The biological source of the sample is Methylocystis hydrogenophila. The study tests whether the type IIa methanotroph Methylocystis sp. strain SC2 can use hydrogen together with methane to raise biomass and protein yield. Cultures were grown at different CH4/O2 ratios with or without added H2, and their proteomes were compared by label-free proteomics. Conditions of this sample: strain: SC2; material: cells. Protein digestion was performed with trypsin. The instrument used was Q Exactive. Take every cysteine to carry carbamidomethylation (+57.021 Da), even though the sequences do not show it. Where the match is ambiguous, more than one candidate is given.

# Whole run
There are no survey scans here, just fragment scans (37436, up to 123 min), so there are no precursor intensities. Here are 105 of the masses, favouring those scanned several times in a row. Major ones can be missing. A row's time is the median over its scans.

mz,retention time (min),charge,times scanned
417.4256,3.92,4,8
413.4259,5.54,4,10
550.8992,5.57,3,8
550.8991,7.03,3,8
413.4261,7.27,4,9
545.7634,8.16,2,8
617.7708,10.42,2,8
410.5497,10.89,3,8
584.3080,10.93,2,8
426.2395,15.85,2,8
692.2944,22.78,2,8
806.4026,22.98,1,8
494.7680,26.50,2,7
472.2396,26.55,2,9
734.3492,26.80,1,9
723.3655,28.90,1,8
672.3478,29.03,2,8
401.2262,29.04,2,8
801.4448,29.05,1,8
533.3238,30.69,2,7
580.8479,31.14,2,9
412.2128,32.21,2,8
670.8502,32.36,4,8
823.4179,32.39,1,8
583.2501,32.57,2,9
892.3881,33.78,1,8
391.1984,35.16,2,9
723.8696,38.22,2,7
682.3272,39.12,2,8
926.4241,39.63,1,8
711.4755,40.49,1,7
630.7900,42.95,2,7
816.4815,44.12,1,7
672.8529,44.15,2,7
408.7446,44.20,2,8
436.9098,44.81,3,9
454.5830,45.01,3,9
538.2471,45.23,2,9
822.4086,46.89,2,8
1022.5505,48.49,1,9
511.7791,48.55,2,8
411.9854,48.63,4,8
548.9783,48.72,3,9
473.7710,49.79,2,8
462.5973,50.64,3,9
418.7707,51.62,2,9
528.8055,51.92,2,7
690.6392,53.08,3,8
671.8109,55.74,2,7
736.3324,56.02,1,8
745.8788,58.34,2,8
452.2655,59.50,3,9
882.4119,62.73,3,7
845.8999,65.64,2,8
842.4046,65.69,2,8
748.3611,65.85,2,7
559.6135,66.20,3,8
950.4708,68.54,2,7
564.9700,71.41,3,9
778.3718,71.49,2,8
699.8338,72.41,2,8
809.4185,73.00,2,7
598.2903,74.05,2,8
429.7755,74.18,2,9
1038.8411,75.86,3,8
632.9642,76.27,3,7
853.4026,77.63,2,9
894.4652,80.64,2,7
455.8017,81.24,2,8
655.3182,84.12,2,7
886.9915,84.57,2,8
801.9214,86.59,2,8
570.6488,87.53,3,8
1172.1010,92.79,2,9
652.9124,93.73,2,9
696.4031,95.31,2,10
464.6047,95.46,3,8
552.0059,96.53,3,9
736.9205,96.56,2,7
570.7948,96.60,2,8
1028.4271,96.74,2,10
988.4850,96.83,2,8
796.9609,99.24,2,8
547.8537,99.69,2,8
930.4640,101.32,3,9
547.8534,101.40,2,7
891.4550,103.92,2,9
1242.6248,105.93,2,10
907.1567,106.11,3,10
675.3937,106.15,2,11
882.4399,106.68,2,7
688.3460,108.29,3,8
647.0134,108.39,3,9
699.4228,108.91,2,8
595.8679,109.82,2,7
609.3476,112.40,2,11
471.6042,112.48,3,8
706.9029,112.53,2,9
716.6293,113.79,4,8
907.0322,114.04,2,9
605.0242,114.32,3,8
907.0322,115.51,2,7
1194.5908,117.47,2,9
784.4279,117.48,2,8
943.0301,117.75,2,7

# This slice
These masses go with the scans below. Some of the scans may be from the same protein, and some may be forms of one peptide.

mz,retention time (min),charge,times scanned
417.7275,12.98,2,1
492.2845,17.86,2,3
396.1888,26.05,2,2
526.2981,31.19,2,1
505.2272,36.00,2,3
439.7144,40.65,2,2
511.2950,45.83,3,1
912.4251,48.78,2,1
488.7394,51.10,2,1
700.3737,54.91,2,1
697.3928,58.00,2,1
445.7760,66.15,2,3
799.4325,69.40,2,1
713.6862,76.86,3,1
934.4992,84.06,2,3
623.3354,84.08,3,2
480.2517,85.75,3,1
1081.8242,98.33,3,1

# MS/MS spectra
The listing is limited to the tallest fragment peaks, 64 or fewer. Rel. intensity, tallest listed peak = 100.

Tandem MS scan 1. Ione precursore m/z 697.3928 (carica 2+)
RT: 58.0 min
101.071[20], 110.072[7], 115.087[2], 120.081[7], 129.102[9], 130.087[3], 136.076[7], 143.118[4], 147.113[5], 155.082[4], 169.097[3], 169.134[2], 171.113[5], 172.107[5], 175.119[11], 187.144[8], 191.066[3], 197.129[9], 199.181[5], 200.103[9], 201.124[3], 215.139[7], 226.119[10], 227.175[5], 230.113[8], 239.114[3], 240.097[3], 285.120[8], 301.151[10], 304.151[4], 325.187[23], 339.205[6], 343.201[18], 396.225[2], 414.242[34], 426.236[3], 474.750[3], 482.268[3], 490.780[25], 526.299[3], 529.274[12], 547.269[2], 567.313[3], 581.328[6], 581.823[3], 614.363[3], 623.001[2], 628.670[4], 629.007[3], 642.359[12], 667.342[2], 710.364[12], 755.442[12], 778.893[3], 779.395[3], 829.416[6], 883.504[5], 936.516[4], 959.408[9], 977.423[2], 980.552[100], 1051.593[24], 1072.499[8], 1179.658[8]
Proposed sequence: LTQAPQLLDAPAR
Estimated confidence: 0.99
Peak identities: 101.071 imm Q, 169.097 internal-AP, 172.107 internal-QA-CO, 175.119 y1+, 187.144 a2+, 197.129 b2-H2O+, 199.181 internal-LL-CO, 200.103 internal-QA, 215.139 b2+, 226.119 internal-PQ, 227.175 internal-LL, 230.113 internal-TQ, 301.151 internal-TQA, 325.187 b3-H2O+, 339.205 internal-PQL, 343.201 b3+, 396.225 b4-H2O+, 414.242 b4+, 482.268 y9-NH3++, 490.780 y9++, 526.299 y10++, 529.274 y5+, 567.313 internal-PQLLD, 581.328 y11-H2O++, 581.823 y11-NH3++, 642.359 y6+, 755.442 y7+, 883.504 y8+, 980.552 b9+, 1051.593 b10+, 1179.658 y11+

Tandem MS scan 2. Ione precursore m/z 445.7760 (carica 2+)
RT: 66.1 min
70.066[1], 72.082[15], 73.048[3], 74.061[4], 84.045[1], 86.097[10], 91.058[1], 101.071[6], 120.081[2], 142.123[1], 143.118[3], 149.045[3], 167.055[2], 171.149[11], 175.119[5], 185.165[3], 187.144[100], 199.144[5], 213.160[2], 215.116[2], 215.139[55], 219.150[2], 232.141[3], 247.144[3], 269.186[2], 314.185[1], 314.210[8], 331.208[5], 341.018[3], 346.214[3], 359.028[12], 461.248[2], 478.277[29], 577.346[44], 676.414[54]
Proposed sequence: TLVVFVGR
Estimated confidence: 0.99
Peak identities: 72.082 imm V, 74.061 a1+, 86.097 imm L/I, 120.081 imm F, 171.149 internal-VV-CO, 175.119 y1+, 185.165 internal-LV-CO, 187.144 a2+, 199.144 internal-VV, 213.160 internal-LV, 215.116 y2-NH3+, 215.139 b2+, 219.150 internal-VF-CO, 232.141 y2+, 247.144 internal-VF, 314.185 y3-NH3+, 314.210 b3+, 331.208 y3+, 346.214 internal-VVF, 461.248 y4-NH3+, 478.277 y4+, 577.346 y5+, 676.414 y6+

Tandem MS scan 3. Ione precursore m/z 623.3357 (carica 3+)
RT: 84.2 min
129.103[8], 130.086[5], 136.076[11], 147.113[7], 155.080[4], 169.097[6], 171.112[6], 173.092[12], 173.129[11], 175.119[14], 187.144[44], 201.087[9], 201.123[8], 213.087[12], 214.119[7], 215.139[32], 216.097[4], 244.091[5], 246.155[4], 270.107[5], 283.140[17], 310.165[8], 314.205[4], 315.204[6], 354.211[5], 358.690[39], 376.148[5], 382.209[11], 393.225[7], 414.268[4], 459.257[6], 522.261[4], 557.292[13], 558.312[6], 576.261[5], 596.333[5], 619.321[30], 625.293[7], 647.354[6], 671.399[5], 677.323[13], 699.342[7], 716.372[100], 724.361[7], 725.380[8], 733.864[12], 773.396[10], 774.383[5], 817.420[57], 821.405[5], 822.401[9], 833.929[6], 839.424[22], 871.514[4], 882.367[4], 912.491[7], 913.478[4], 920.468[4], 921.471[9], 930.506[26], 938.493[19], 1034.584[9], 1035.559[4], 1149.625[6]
Proposed sequence: TLVNEPANVLTPPEFAR
Estimated confidence: 0.99
Peak identities: 169.097 internal-PA, 175.119 y1+, 187.144 a2+, 214.119 internal-VN, 215.139 b2+, 216.097 internal-NE-CO, 244.091 internal-NE, 246.155 y2+, 283.140 internal-PAN, 310.165 y5++, 314.205 b3+, 358.690 y6++, 382.209 internal-PANV, 393.225 y3+, 522.261 y4+, 557.292 b5+, 619.321 y5+, 647.354 y12-H2O++, 699.342 y6-NH3+, 716.372 y6+, 725.380 b7+, 817.420 y7+, 821.405 b8-H2O+, 822.401 b8-NH3+, 839.424 b8+, 912.491 y8-H2O+, 913.478 y8-NH3+, 921.471 b9-NH3+, 930.506 y8+, 938.493 b9+

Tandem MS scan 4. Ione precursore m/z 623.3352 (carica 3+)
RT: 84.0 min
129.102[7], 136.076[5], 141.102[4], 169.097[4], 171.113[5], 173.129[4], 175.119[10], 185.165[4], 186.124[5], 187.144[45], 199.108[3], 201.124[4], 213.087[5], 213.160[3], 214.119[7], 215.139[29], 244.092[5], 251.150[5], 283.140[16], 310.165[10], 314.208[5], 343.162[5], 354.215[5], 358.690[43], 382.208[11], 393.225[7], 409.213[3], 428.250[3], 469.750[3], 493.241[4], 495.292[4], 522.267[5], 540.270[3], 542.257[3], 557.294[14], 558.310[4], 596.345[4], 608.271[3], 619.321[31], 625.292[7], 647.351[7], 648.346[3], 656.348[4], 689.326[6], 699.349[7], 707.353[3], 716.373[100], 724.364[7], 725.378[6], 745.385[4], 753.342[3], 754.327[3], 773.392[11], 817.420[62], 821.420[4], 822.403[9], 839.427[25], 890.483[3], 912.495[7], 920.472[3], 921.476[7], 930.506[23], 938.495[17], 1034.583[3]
The same precursor as scan 3 and at about the same time. Recurring here: scan 3's y3+, y4+, y5+, y5++, y6+, y6++, y7+ and y8+.
Proposed sequence: TLVNEPANVLTPPEFAR
Estimated confidence: 0.99
Peak identities: 141.102 internal-PA-CO, 169.097 internal-PA, 171.113 internal-TP-CO, 175.119 y1+, 185.165 internal-LV-CO, 186.124 internal-VN-CO, 187.144 a2+, 199.108 internal-TP, 213.160 internal-LV, 214.119 internal-VN, 215.139 b2+, 244.092 internal-NE, 283.140 internal-PAN, 310.165 y5++, 314.208 b3+, 343.162 internal-VNE, 358.690 y6++, 382.208 internal-PANV, 393.225 y3+, 409.213 y7++, 428.250 b4+, 495.292 internal-PANVL, 522.267 y4+, 540.270 b5-NH3+, 557.294 b5+, 596.345 internal-PANVLT, 619.321 y5+, 647.351 y12-H2O++, 699.349 y6-NH3+, 716.373 y6+, 725.378 b7+, 817.420 y7+, 821.420 b8-H2O+, 822.403 b8-NH3+, 839.427 b8+, 912.495 y8-H2O+, 921.476 b9-NH3+, 930.506 y8+, 938.495 b9+

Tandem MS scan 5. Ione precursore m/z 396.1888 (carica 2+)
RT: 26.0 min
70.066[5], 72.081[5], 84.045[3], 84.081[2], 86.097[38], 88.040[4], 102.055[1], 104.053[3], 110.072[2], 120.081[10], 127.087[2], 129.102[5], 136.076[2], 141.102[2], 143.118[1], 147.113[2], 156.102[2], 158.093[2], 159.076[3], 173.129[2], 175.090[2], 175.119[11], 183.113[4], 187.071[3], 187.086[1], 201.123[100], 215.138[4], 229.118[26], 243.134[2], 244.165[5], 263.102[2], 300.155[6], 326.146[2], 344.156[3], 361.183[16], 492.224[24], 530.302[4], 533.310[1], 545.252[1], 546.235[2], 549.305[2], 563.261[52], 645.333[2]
Proposed sequence: DLAMGER
Estimated confidence: 0.90
Peak identities: 84.045 imm E-H2O, 86.097 imm L/I, 88.040 a1+, 102.055 imm E, 104.053 imm M, 158.093 y1-NH3+, 159.076 internal-GE-CO, 175.119 y1+, 187.071 internal-GE, 201.123 a2+, 229.118 b2+, 300.155 b3+, 344.156 y3-NH3+, 361.183 y3+, 492.224 y4+, 545.252 y5-H2O+, 546.235 y5-NH3+, 563.261 y5+

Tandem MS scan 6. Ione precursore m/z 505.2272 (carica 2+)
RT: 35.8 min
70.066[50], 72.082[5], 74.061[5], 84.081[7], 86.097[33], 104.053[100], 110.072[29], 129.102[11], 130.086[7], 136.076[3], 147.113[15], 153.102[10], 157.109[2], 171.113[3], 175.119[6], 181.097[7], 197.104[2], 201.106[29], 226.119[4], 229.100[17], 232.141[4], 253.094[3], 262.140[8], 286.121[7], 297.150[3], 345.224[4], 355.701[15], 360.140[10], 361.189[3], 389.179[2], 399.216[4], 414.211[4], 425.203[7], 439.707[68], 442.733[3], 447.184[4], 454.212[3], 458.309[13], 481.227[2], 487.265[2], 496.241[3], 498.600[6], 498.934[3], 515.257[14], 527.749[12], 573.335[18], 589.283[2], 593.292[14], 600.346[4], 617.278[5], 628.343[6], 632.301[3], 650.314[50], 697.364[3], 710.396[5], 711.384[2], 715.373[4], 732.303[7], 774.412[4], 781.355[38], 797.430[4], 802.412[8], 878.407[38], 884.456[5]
Proposed sequence: MPMGPAYDK
Estimated confidence: 0.99
Peak identities: 70.066 imm P, 84.081 imm K-NH3, 104.053 imm M, 129.102 y1-H2O+, 130.086 y1-NH3+, 136.076 imm Y, 147.113 y1+, 201.106 a2+, 226.119 internal-GPA, 229.100 b2+, 262.140 y2+, 286.121 internal-PMG, 297.150 y5++, 360.140 b3+, 389.179 internal-GPAY, 425.203 y3+, 439.707 y8++, 447.184 internal-PAYD, 454.212 internal-PMGPA, 496.241 y4+, 593.292 y5+, 617.278 internal-PMGPAY, 632.301 y6-H2O+, 650.314 y6+, 781.355 y7+, 878.407 y8+

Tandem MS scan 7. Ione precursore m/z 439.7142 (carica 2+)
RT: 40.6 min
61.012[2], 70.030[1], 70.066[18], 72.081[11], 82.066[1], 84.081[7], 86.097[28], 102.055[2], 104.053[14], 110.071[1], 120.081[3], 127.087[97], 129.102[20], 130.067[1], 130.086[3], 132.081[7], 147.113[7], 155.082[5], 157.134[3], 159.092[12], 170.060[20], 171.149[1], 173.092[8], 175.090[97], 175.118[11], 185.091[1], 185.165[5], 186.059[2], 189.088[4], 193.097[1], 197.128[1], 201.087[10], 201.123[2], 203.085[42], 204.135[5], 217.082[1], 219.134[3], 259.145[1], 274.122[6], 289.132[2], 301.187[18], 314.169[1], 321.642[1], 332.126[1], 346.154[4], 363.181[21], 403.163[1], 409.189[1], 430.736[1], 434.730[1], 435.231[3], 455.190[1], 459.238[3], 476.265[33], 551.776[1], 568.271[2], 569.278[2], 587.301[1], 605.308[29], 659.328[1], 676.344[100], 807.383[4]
Proposed sequence: AMAELGMR
Estimated confidence: 0.99
Peak identities: 86.097 imm L/I, 102.055 imm E, 104.053 imm M, 173.092 internal-AE-CO, 175.090 a2+, 175.118 y1+, 201.087 internal-AE, 203.085 b2+, 274.122 b3+, 289.132 y2-NH3+, 314.169 internal-AEL, 332.126 internal-MAE, 346.154 y3-NH3+, 363.181 y3+, 403.163 b4+, 459.238 y4-NH3+, 476.265 y4+, 587.301 y5-H2O+, 605.308 y5+, 676.344 y6+, 807.383 y7+

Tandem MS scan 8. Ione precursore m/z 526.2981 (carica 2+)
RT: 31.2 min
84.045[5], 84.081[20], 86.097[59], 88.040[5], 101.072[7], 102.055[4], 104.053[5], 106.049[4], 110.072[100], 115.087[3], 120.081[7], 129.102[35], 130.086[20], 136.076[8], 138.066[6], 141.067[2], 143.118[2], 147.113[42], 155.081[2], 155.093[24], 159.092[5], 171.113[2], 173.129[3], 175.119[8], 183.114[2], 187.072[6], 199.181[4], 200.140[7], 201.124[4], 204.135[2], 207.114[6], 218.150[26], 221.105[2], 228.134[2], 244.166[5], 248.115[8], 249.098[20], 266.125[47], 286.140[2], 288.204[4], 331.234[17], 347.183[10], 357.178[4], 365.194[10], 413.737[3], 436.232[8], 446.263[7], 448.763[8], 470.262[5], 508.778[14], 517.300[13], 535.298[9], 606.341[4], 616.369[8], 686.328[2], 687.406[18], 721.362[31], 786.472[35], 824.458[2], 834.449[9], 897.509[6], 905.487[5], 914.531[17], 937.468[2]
Proposed sequence: HQVAVADLAK
Estimated confidence: 0.99
Peak identities: 84.045 imm Q-NH3, 84.081 imm K-NH3, 86.097 imm L/I, 88.040 imm D, 101.072 imm Q, 110.072 imm H, 129.102 y1-H2O+, 130.086 y1-NH3+, 143.118 internal-VA-CO, 147.113 y1+, 171.113 internal-VA, 187.072 internal-AD, 200.140 y2-H2O+, 201.124 y2-NH3+, 218.150 y2+, 228.134 internal-QV, 248.115 b2-H2O+, 249.098 b2-NH3+, 266.125 b2+, 286.140 internal-VAD, 331.234 y3+, 347.183 b3-H2O+, 357.178 internal-AVAD, 365.194 b3+, 436.232 b4+, 446.263 y4+, 448.763 y9-H2O++, 517.300 y5+, 535.298 b5+, 606.341 b6+, 616.369 y6+, 687.406 y7+, 721.362 b7+, 786.472 y8+, 834.449 b8+, 897.509 y9-NH3+, 905.487 b9+, 914.531 y9+

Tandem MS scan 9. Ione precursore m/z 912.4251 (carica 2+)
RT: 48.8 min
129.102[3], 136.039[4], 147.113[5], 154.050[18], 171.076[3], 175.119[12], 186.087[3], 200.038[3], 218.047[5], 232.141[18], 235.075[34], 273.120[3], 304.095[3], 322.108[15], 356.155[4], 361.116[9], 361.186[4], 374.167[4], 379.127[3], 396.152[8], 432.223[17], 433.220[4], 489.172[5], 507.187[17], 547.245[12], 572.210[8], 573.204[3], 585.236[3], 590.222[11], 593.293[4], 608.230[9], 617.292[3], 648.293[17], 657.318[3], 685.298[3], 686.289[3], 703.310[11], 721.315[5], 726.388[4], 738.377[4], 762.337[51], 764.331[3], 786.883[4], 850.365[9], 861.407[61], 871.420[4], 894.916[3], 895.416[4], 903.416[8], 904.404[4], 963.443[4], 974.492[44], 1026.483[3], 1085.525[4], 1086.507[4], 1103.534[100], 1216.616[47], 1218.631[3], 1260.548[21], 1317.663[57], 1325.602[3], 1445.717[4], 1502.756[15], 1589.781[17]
Proposed sequence: SM[Oxidation]SGQTIEIVNTDAEGR
Estimated confidence: 0.99
Peak identities: 171.076 b2-CH4SO+, 175.119 y1+, 186.087 internal-GQ, 232.141 y2+, 235.075 b2+, 273.120 internal-SGQ, 304.095 b3-H2O+, 322.108 b3+, 361.116 b4-H2O+, 361.186 y3+, 374.167 internal-SGQT, 379.127 b4+, 432.223 y4+, 489.172 b5-H2O+, 507.187 b5+, 547.245 y5+, 590.222 b6-H2O+, 608.230 b6+, 648.293 y6+, 657.318 b7-CH4SO+, 703.310 b7-H2O+, 721.315 b7+, 762.337 y7+, 786.883 y15-NH3++, 850.365 b8+, 861.407 y8+, 903.416 parent-H2O++, 963.443 b9+, 974.492 y9+, 1085.525 y10-H2O+, 1086.507 y10-NH3+, 1103.534 y10+, 1216.616 y11+, 1317.663 y12+, 1445.717 y13+, 1502.756 y14+, 1589.781 y15+

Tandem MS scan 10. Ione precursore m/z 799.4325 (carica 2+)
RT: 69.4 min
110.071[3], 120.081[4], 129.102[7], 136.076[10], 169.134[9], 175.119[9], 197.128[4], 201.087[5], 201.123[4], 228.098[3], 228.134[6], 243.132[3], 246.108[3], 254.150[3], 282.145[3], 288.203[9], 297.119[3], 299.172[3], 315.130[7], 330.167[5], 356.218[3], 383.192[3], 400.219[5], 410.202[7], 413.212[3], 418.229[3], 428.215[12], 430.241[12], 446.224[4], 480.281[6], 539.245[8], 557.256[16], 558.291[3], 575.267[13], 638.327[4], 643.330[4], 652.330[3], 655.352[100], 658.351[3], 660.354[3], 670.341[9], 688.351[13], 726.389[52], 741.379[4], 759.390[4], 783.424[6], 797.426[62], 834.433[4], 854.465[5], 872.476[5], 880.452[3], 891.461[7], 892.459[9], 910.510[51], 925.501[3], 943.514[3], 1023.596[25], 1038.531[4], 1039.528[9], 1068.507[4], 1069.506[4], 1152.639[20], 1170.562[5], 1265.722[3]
Proposed sequence: unidentified

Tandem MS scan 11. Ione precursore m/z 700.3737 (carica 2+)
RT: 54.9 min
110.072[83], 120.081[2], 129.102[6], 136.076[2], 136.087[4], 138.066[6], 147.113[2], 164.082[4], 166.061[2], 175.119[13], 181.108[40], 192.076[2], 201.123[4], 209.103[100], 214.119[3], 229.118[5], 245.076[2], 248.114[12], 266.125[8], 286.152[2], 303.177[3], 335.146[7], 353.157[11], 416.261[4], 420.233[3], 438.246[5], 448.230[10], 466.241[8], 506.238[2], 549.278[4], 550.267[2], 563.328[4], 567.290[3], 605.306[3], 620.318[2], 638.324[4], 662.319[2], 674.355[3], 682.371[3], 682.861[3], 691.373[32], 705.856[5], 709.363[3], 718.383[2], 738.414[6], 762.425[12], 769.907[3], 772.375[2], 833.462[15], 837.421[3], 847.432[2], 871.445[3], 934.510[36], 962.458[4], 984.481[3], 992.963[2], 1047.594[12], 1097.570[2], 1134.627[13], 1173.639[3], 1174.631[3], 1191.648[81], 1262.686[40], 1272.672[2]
Proposed sequence: HAGSITAAQFLQR
Estimated confidence: 0.99
Peak identities: 110.072 imm H, 120.081 imm F, 175.119 y1+, 181.108 a2+, 201.123 internal-SI, 209.103 b2+, 248.114 b3-H2O+, 266.125 b3+, 286.152 y2-NH3+, 303.177 y2+, 335.146 b4-H2O+, 353.157 b4+, 416.261 y3+, 438.246 a5+, 448.230 b5-H2O+, 466.241 b5+, 549.278 b6-H2O+, 563.328 y4+, 567.290 b6+, 620.318 b7-H2O+, 638.324 b7+, 674.355 y5-NH3+, 691.373 parent-H2O++, 709.363 b8+, 762.425 y6+, 833.462 y7+, 837.421 b9+, 934.510 y8+, 984.481 b10+, 1047.594 y9+, 1097.570 b11+, 1134.627 y10+, 1173.639 y11-H2O+, 1174.631 y11-NH3+, 1191.648 y11+, 1262.686 y12+

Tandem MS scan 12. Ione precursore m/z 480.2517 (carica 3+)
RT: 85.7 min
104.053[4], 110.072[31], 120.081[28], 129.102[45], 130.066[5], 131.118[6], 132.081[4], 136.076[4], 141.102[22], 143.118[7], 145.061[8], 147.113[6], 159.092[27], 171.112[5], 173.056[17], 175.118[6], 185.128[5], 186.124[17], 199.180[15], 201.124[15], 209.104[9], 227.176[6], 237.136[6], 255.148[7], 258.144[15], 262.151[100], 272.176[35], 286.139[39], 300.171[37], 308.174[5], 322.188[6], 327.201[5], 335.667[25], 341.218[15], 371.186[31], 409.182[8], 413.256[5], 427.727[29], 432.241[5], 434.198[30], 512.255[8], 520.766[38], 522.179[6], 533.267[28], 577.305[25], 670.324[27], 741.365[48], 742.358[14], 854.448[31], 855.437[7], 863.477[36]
Proposed sequence: DGLLWLAHVGDSR
Estimated confidence: 0.99
Peak identities: 110.072 imm H, 143.118 internal-GL-CO, 145.061 a2+, 159.092 imm W, 171.112 internal-GL, 173.056 b2+, 175.118 y1+, 185.128 internal-LA, 199.180 internal-LL-CO, 209.104 internal-AH, 227.176 internal-LL, 237.136 internal-HV, 258.144 a3+, 262.151 y2+, 272.176 internal-LW-CO, 286.139 b3+, 300.171 internal-LW, 322.188 internal-LAH, 335.667 y6++, 371.186 y7++, 409.182 internal-HVGD, 413.256 internal-LLW, 427.727 y8++, 434.198 y4+, 512.255 y9-NH3++, 520.766 y9++, 533.267 y5+, 577.305 y10++, 670.324 y6+, 741.365 y7+, 854.448 y8+

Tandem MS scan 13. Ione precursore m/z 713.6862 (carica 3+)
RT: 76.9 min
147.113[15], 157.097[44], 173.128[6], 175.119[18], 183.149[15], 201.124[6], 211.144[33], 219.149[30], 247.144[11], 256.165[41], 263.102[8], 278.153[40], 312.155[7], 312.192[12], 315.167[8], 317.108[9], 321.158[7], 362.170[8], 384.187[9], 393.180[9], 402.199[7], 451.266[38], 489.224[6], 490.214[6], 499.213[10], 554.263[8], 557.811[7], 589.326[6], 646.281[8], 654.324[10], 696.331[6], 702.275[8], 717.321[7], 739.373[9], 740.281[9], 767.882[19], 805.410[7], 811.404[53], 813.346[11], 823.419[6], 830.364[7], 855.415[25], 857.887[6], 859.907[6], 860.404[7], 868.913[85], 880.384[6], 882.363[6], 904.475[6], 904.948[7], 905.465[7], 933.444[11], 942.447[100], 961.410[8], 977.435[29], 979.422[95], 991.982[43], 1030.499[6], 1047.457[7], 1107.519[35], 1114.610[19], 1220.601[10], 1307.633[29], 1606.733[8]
Proposed sequence: GVVFDSGGISIKPAASMEDMK
Estimated confidence: 0.99
Peak identities: 147.113 y1+, 157.097 b2+, 173.128 internal-IS-CO, 201.124 internal-IS, 219.149 internal-VF-CO, 247.144 internal-VF, 256.165 b3+, 263.102 internal-FD, 278.153 y2+, 315.167 internal-SGGI, 317.108 internal-DSGG, 362.170 internal-VFD, 393.180 y3+, 490.214 y9++, 554.263 y10++, 654.324 y12++, 739.373 y14++, 767.882 y15++, 811.404 y16++, 859.907 y17-H2O++, 860.404 y17-NH3++, 868.913 y17++, 882.363 y8+, 933.444 y18-H2O++, 942.447 y18++, 961.410 y9-H2O+, 979.422 y9+, 991.982 y19++, 1107.519 y10+, 1220.601 y11+, 1307.633 y12+

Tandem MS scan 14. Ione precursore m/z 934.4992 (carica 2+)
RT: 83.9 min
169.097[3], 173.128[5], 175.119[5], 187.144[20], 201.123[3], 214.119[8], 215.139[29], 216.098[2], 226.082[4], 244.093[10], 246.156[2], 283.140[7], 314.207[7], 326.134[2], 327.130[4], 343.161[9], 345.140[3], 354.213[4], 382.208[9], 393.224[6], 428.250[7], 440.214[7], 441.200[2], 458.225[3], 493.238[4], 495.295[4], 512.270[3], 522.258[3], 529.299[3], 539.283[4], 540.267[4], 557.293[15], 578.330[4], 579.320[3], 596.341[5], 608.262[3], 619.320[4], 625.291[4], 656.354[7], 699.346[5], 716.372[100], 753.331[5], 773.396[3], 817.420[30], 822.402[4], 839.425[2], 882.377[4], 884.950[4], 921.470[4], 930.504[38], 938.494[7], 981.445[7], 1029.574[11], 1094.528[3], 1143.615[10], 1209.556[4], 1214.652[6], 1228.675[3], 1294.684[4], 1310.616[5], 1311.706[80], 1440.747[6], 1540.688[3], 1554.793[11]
The same neutral mass as scan 4, in a different charge state and at about the same time. Recurring here: that scan's b8+, b9+, y1+, y3+, y5+, y6+, y7+ and y8+.
Proposed sequence: TLVNEPANVLTPPEFAR
Estimated confidence: 0.99
Peak identities: 169.097 internal-PA, 175.119 y1+, 187.144 a2+, 214.119 internal-VN, 215.139 b2+, 216.098 internal-NE-CO, 226.082 internal-NE-H2O, 244.093 internal-NE, 246.156 y2+, 283.140 internal-PAN, 314.207 b3+, 343.161 internal-VNE, 382.208 internal-PANV, 393.224 y3+, 428.250 b4+, 440.214 internal-VNEP, 495.295 internal-PANVL, 529.299 a5+, 539.283 b5-H2O+, 540.267 b5-NH3+, 557.293 b5+, 596.341 internal-PANVLT, 619.320 y5+, 656.354 y12++, 699.346 y6-NH3+, 716.372 y6+, 817.420 y7+, 822.402 b8-NH3+, 839.425 b8+, 921.470 b9-NH3+, 930.504 y8+, 938.494 b9+, 1029.574 y9+, 1143.615 y10+, 1214.652 y11+, 1294.684 y12-NH3+, 1311.706 y12+, 1440.747 y13+, 1554.793 y14+

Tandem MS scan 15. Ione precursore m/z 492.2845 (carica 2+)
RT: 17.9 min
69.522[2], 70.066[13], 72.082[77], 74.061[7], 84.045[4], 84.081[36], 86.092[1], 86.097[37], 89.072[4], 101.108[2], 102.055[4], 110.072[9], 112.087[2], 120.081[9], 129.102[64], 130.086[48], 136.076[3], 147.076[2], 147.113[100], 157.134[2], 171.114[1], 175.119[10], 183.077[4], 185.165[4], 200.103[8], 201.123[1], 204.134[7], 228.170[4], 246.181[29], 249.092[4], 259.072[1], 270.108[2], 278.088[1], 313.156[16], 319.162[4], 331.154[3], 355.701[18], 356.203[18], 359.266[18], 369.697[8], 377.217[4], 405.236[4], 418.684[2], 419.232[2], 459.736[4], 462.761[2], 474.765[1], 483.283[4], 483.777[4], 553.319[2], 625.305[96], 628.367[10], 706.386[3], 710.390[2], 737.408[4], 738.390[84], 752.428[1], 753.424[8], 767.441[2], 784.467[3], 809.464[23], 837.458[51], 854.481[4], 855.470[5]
Proposed sequence: AQRPGDIVK
Estimated confidence: 0.99
Peak identities: 70.066 imm P, 72.082 imm V, 84.045 imm Q-NH3, 84.081 imm K-NH3, 86.097 imm L/I, 101.108 imm K, 112.087 imm R-NH3, 129.102 y1-H2O+, 130.086 y1-NH3+, 147.113 y1+, 183.077 b2-NH3+, 200.103 b2+, 228.170 y2-H2O+, 246.181 y2+, 270.108 internal-PGD, 313.156 b6++, 356.203 b3+, 359.266 y3+, 369.697 b7++, 419.232 b8++, 483.283 parent-H2O++, 483.777 parent-NH3++, 625.305 b6+, 628.367 y6+, 710.390 a7+, 738.390 b7+, 767.441 y7-NH3+, 784.467 y7+, 809.464 a8+, 837.458 b8+

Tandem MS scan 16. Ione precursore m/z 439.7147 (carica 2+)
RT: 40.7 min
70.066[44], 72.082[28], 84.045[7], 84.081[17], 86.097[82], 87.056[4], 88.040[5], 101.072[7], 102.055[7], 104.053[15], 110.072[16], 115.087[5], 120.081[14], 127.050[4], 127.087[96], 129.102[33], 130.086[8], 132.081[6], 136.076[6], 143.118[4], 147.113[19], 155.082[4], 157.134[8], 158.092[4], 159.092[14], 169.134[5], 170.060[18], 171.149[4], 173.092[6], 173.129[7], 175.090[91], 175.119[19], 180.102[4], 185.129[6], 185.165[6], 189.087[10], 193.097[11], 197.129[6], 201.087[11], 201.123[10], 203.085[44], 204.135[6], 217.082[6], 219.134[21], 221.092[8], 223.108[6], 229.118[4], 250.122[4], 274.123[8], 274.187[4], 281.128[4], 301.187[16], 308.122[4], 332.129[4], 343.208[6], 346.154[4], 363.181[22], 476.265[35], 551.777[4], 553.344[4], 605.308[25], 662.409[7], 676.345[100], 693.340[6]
The same precursor as scan 7 and at about the same time. Recurring here: scan 7's b2+, b3+, y1+, y3+, y4+, y5+ and y6+.
Proposed sequence: AMAELGMR
Estimated confidence: 0.99
Peak identities: 84.045 imm E-H2O, 86.097 imm L/I, 102.055 imm E, 104.053 imm M, 158.092 y1-NH3+, 173.092 internal-AE-CO, 175.090 a2+, 175.119 y1+, 201.087 internal-AE, 203.085 b2+, 274.123 b3+, 332.129 internal-MAE, 346.154 y3-NH3+, 363.181 y3+, 476.265 y4+, 605.308 y5+, 676.345 y6+

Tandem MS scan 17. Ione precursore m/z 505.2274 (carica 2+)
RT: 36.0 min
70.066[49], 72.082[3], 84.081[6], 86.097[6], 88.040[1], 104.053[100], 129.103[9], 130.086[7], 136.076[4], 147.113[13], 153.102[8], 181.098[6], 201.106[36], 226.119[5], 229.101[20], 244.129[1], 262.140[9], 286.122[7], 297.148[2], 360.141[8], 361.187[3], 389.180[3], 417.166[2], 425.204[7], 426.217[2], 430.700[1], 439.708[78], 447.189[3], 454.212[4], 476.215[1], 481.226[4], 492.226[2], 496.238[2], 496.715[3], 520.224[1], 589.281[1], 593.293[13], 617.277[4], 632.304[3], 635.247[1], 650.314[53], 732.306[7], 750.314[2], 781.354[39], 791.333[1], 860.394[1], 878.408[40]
Same precursor as scan 6 and at about the same time. Shared peaks include scan 6's y3+, y4+, y5+, y5++, y6+, y7+, y8+ and y8++.
Proposed sequence: MPMGPAYDK
Estimated confidence: 0.99
Peak identities: 70.066 imm P, 84.081 imm K-NH3, 88.040 imm D, 104.053 imm M, 129.103 y1-H2O+, 130.086 y1-NH3+, 136.076 imm Y, 147.113 y1+, 201.106 a2+, 226.119 internal-GPA, 229.101 b2+, 244.129 y2-H2O+, 262.140 y2+, 286.122 internal-PMG, 297.148 y5++, 360.141 b3+, 389.180 internal-GPAY, 417.166 b4+, 425.204 y3+, 430.700 y8-H2O++, 439.708 y8++, 447.189 internal-PAYD, 454.212 internal-PMGPA, 496.238 y4+, 496.715 parent-NH3++, 593.293 y5+, 617.277 internal-PMGPAY, 632.304 y6-H2O+, 650.314 y6+, 781.354 y7+, 860.394 y8-H2O+, 878.408 y8+

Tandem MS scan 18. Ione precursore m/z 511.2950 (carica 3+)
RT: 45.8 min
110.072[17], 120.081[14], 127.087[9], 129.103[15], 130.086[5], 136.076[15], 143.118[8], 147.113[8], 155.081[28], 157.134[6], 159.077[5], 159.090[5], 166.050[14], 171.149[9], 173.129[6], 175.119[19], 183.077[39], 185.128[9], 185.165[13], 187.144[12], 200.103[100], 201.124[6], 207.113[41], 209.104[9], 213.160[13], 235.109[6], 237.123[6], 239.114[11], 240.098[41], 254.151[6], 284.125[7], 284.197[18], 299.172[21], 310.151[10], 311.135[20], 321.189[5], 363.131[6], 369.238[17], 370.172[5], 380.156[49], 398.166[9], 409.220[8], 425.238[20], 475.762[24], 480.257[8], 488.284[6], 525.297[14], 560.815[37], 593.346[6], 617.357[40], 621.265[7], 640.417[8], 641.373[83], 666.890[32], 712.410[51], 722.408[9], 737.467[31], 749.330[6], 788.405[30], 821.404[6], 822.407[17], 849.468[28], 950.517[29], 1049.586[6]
Proposed sequence: AQVLAVTHAPQVAAR
Estimated confidence: 0.99
Peak identities: 110.072 imm H, 157.134 internal-LA-CO, 173.129 internal-VT-CO, 175.119 y1+, 183.077 b2-NH3+, 185.128 internal-LA, 185.165 internal-VL-CO, 200.103 b2+, 201.124 internal-VT, 209.104 internal-HA, 213.160 internal-VL, 239.114 internal-TH, 284.197 internal-VLA, 299.172 b3+, 310.151 internal-THA, 321.189 y6++, 409.220 internal-AVTH, 425.238 y8++, 475.762 y9++, 525.297 y10++, 560.815 y11++, 617.357 y12++, 641.373 y6+, 666.890 y13++, 712.410 y7+, 722.408 y14-NH3++, 849.468 y8+, 950.517 y9+, 1049.586 y10+

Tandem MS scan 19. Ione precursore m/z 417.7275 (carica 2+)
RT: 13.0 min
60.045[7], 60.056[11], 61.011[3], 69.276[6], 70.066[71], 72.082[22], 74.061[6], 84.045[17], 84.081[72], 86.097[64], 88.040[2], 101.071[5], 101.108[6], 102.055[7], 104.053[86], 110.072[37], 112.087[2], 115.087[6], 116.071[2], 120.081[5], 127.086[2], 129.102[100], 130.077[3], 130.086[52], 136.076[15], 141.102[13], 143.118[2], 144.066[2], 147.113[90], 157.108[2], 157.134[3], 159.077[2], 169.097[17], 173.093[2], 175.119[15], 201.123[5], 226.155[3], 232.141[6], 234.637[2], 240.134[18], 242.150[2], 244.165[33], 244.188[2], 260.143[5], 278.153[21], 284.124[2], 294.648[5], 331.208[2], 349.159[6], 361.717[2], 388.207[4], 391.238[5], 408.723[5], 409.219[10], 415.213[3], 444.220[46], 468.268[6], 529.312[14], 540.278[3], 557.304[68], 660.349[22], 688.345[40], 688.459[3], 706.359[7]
Proposed sequence: RASELMK
Estimated confidence: 0.85
Peak identities: 60.045 imm S, 84.045 imm E-H2O, 84.081 imm K-NH3, 86.097 imm L/I, 101.108 imm K, 102.055 imm E, 104.053 imm M, 112.087 imm R-NH3, 129.102 y1-H2O+, 130.086 y1-NH3+, 147.113 y1+, 159.077 internal-AS, 260.143 y2-H2O+, 278.153 y2+, 391.238 y3+, 408.723 parent-H2O++, 409.219 parent-NH3++, 444.220 b4+, 529.312 a5+, 540.278 b5-NH3+, 557.304 b5+, 660.349 a6+, 688.345 b6+

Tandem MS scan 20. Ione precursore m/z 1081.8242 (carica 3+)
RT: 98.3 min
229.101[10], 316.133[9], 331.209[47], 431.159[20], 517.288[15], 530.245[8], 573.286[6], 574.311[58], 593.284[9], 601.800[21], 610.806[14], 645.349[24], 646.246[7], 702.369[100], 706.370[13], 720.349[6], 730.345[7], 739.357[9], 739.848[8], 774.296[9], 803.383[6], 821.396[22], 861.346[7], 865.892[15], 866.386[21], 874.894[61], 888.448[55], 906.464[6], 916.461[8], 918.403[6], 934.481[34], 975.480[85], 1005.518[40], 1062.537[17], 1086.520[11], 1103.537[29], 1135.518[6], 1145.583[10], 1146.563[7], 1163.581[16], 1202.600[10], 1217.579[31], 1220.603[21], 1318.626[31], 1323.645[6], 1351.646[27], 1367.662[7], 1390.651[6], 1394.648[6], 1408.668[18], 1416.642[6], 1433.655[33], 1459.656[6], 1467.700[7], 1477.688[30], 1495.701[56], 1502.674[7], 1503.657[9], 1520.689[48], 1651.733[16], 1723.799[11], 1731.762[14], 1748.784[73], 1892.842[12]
Proposed sequence: TPWAHLDIAGTGMGSPMSDTNQSWGAGWGVR
Estimated confidence: 0.99
Peak identities: 229.101 internal-PM, 316.133 internal-SPM, 331.209 y3+, 431.159 internal-PMSD, 517.288 y4+, 573.286 b11-H2O++, 574.311 y5+, 593.284 b5+, 601.800 b12-H2O++, 610.806 b12++, 645.349 y6+, 646.246 internal-PMSDTN, 702.369 y7+, 706.370 b6+, 720.349 internal-PWAHLD, 803.383 b7-H2O+, 821.396 b7+, 865.892 y16-H2O++, 866.386 y16-NH3++, 874.894 y16++, 888.448 y8+, 916.461 b8-H2O+, 918.403 y17++, 934.481 b8+, 975.480 y9+, 1005.518 b9+, 1062.537 b10+, 1086.520 y10-NH3+, 1103.537 y10+, 1145.583 b11-H2O+, 1163.581 b11+, 1202.600 b12-H2O+, 1217.579 y11+, 1220.603 b12+, 1318.626 y12+, 1323.645 a13+, 1351.646 b13+, 1390.651 b14-H2O+, 1408.668 b14+, 1416.642 y13-NH3+, 1433.655 y13+, 1467.700 a15+, 1477.688 b15-H2O+, 1495.701 b15+, 1502.674 y14-H2O+, 1503.657 y14-NH3+, 1520.689 y14+, 1651.733 y15+, 1723.799 b17+, 1731.762 y16-NH3+, 1748.784 y16+, 1892.842 y18+

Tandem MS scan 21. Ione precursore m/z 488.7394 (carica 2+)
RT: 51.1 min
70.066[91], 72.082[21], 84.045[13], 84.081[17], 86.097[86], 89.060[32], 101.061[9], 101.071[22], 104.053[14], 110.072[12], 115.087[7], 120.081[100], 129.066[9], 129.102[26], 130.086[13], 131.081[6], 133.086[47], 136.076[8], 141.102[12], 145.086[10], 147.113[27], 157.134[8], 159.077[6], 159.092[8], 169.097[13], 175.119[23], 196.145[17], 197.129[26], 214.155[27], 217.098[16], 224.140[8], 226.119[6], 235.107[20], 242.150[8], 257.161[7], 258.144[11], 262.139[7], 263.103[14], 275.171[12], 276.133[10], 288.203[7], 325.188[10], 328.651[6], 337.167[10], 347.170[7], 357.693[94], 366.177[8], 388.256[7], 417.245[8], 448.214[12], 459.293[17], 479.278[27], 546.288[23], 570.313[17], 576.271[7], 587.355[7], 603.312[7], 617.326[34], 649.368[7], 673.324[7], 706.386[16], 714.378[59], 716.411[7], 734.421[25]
Proposed sequence: FDPAELER
Estimated confidence: 0.99
Peak identities: 70.066 imm P, 84.045 imm E-H2O, 86.097 imm L/I, 120.081 imm F, 141.102 internal-PA-CO, 169.097 internal-PA, 175.119 y1+, 235.107 a2+, 263.103 b2+, 357.693 y6++, 417.245 y3+, 546.288 y4+, 617.326 y5+, 673.324 b6+, 714.378 y6+

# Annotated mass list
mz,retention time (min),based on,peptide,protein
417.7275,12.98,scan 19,RASELMK,pepA
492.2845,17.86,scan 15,AQRPGDIVK,pepA
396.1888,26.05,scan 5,DLAMGER,pepA
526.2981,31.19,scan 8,HQVAVADLAK,recN
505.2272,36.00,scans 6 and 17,MPMGPAYDK,pepA
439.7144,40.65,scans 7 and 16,AMAELGMR,a variant or close relative of pepA
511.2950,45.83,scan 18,AQVLAVTHAPQVAAR,recN
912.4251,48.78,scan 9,SM[Oxidation]SGQTIEIVNTDAEGR,pepA
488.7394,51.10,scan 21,FDPAELER,recN
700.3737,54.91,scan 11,HAGSITAAQFLQR,a variant or close relative of pepA
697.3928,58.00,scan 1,LTQAPQLLDAPAR,recN
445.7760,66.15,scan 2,TLVVFVGR,pepA
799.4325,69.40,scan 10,no label,-
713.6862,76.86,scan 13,GVVFDSGGISIKPAASMEDMK,pepA
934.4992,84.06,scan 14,TLVNEPANVLTPPEFAR,pepA
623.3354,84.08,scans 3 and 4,TLVNEPANVLTPPEFAR,pepA
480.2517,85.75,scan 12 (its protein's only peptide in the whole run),DGLLWLAHVGDSR,Serine/threonine-protein phosphatase (A0ABX6EHB4) (rests on one peptide)
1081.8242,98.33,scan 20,TPWAHLDIAGTGMGSPMSDTNQSWGAGWGVR,pepA

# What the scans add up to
- Scans 1, 8, 18 and 21: 4 peptides of DNA repair protein RecN (recN, A0A3G8M4S2, Methylocystis rosea). These scans cover residues 255-267, 292-299, 314-323 and 483-497 of its 559 residues.
- Scans 2, 3, 4, 5, 6, 7, 9, 11, 13, 14, 15, 16, 17, 19 and 20: 11 peptides of Probable cytosol aminopeptidase (pepA, A0ABX6EDY8, Methylocystis rosea) or of its close relatives.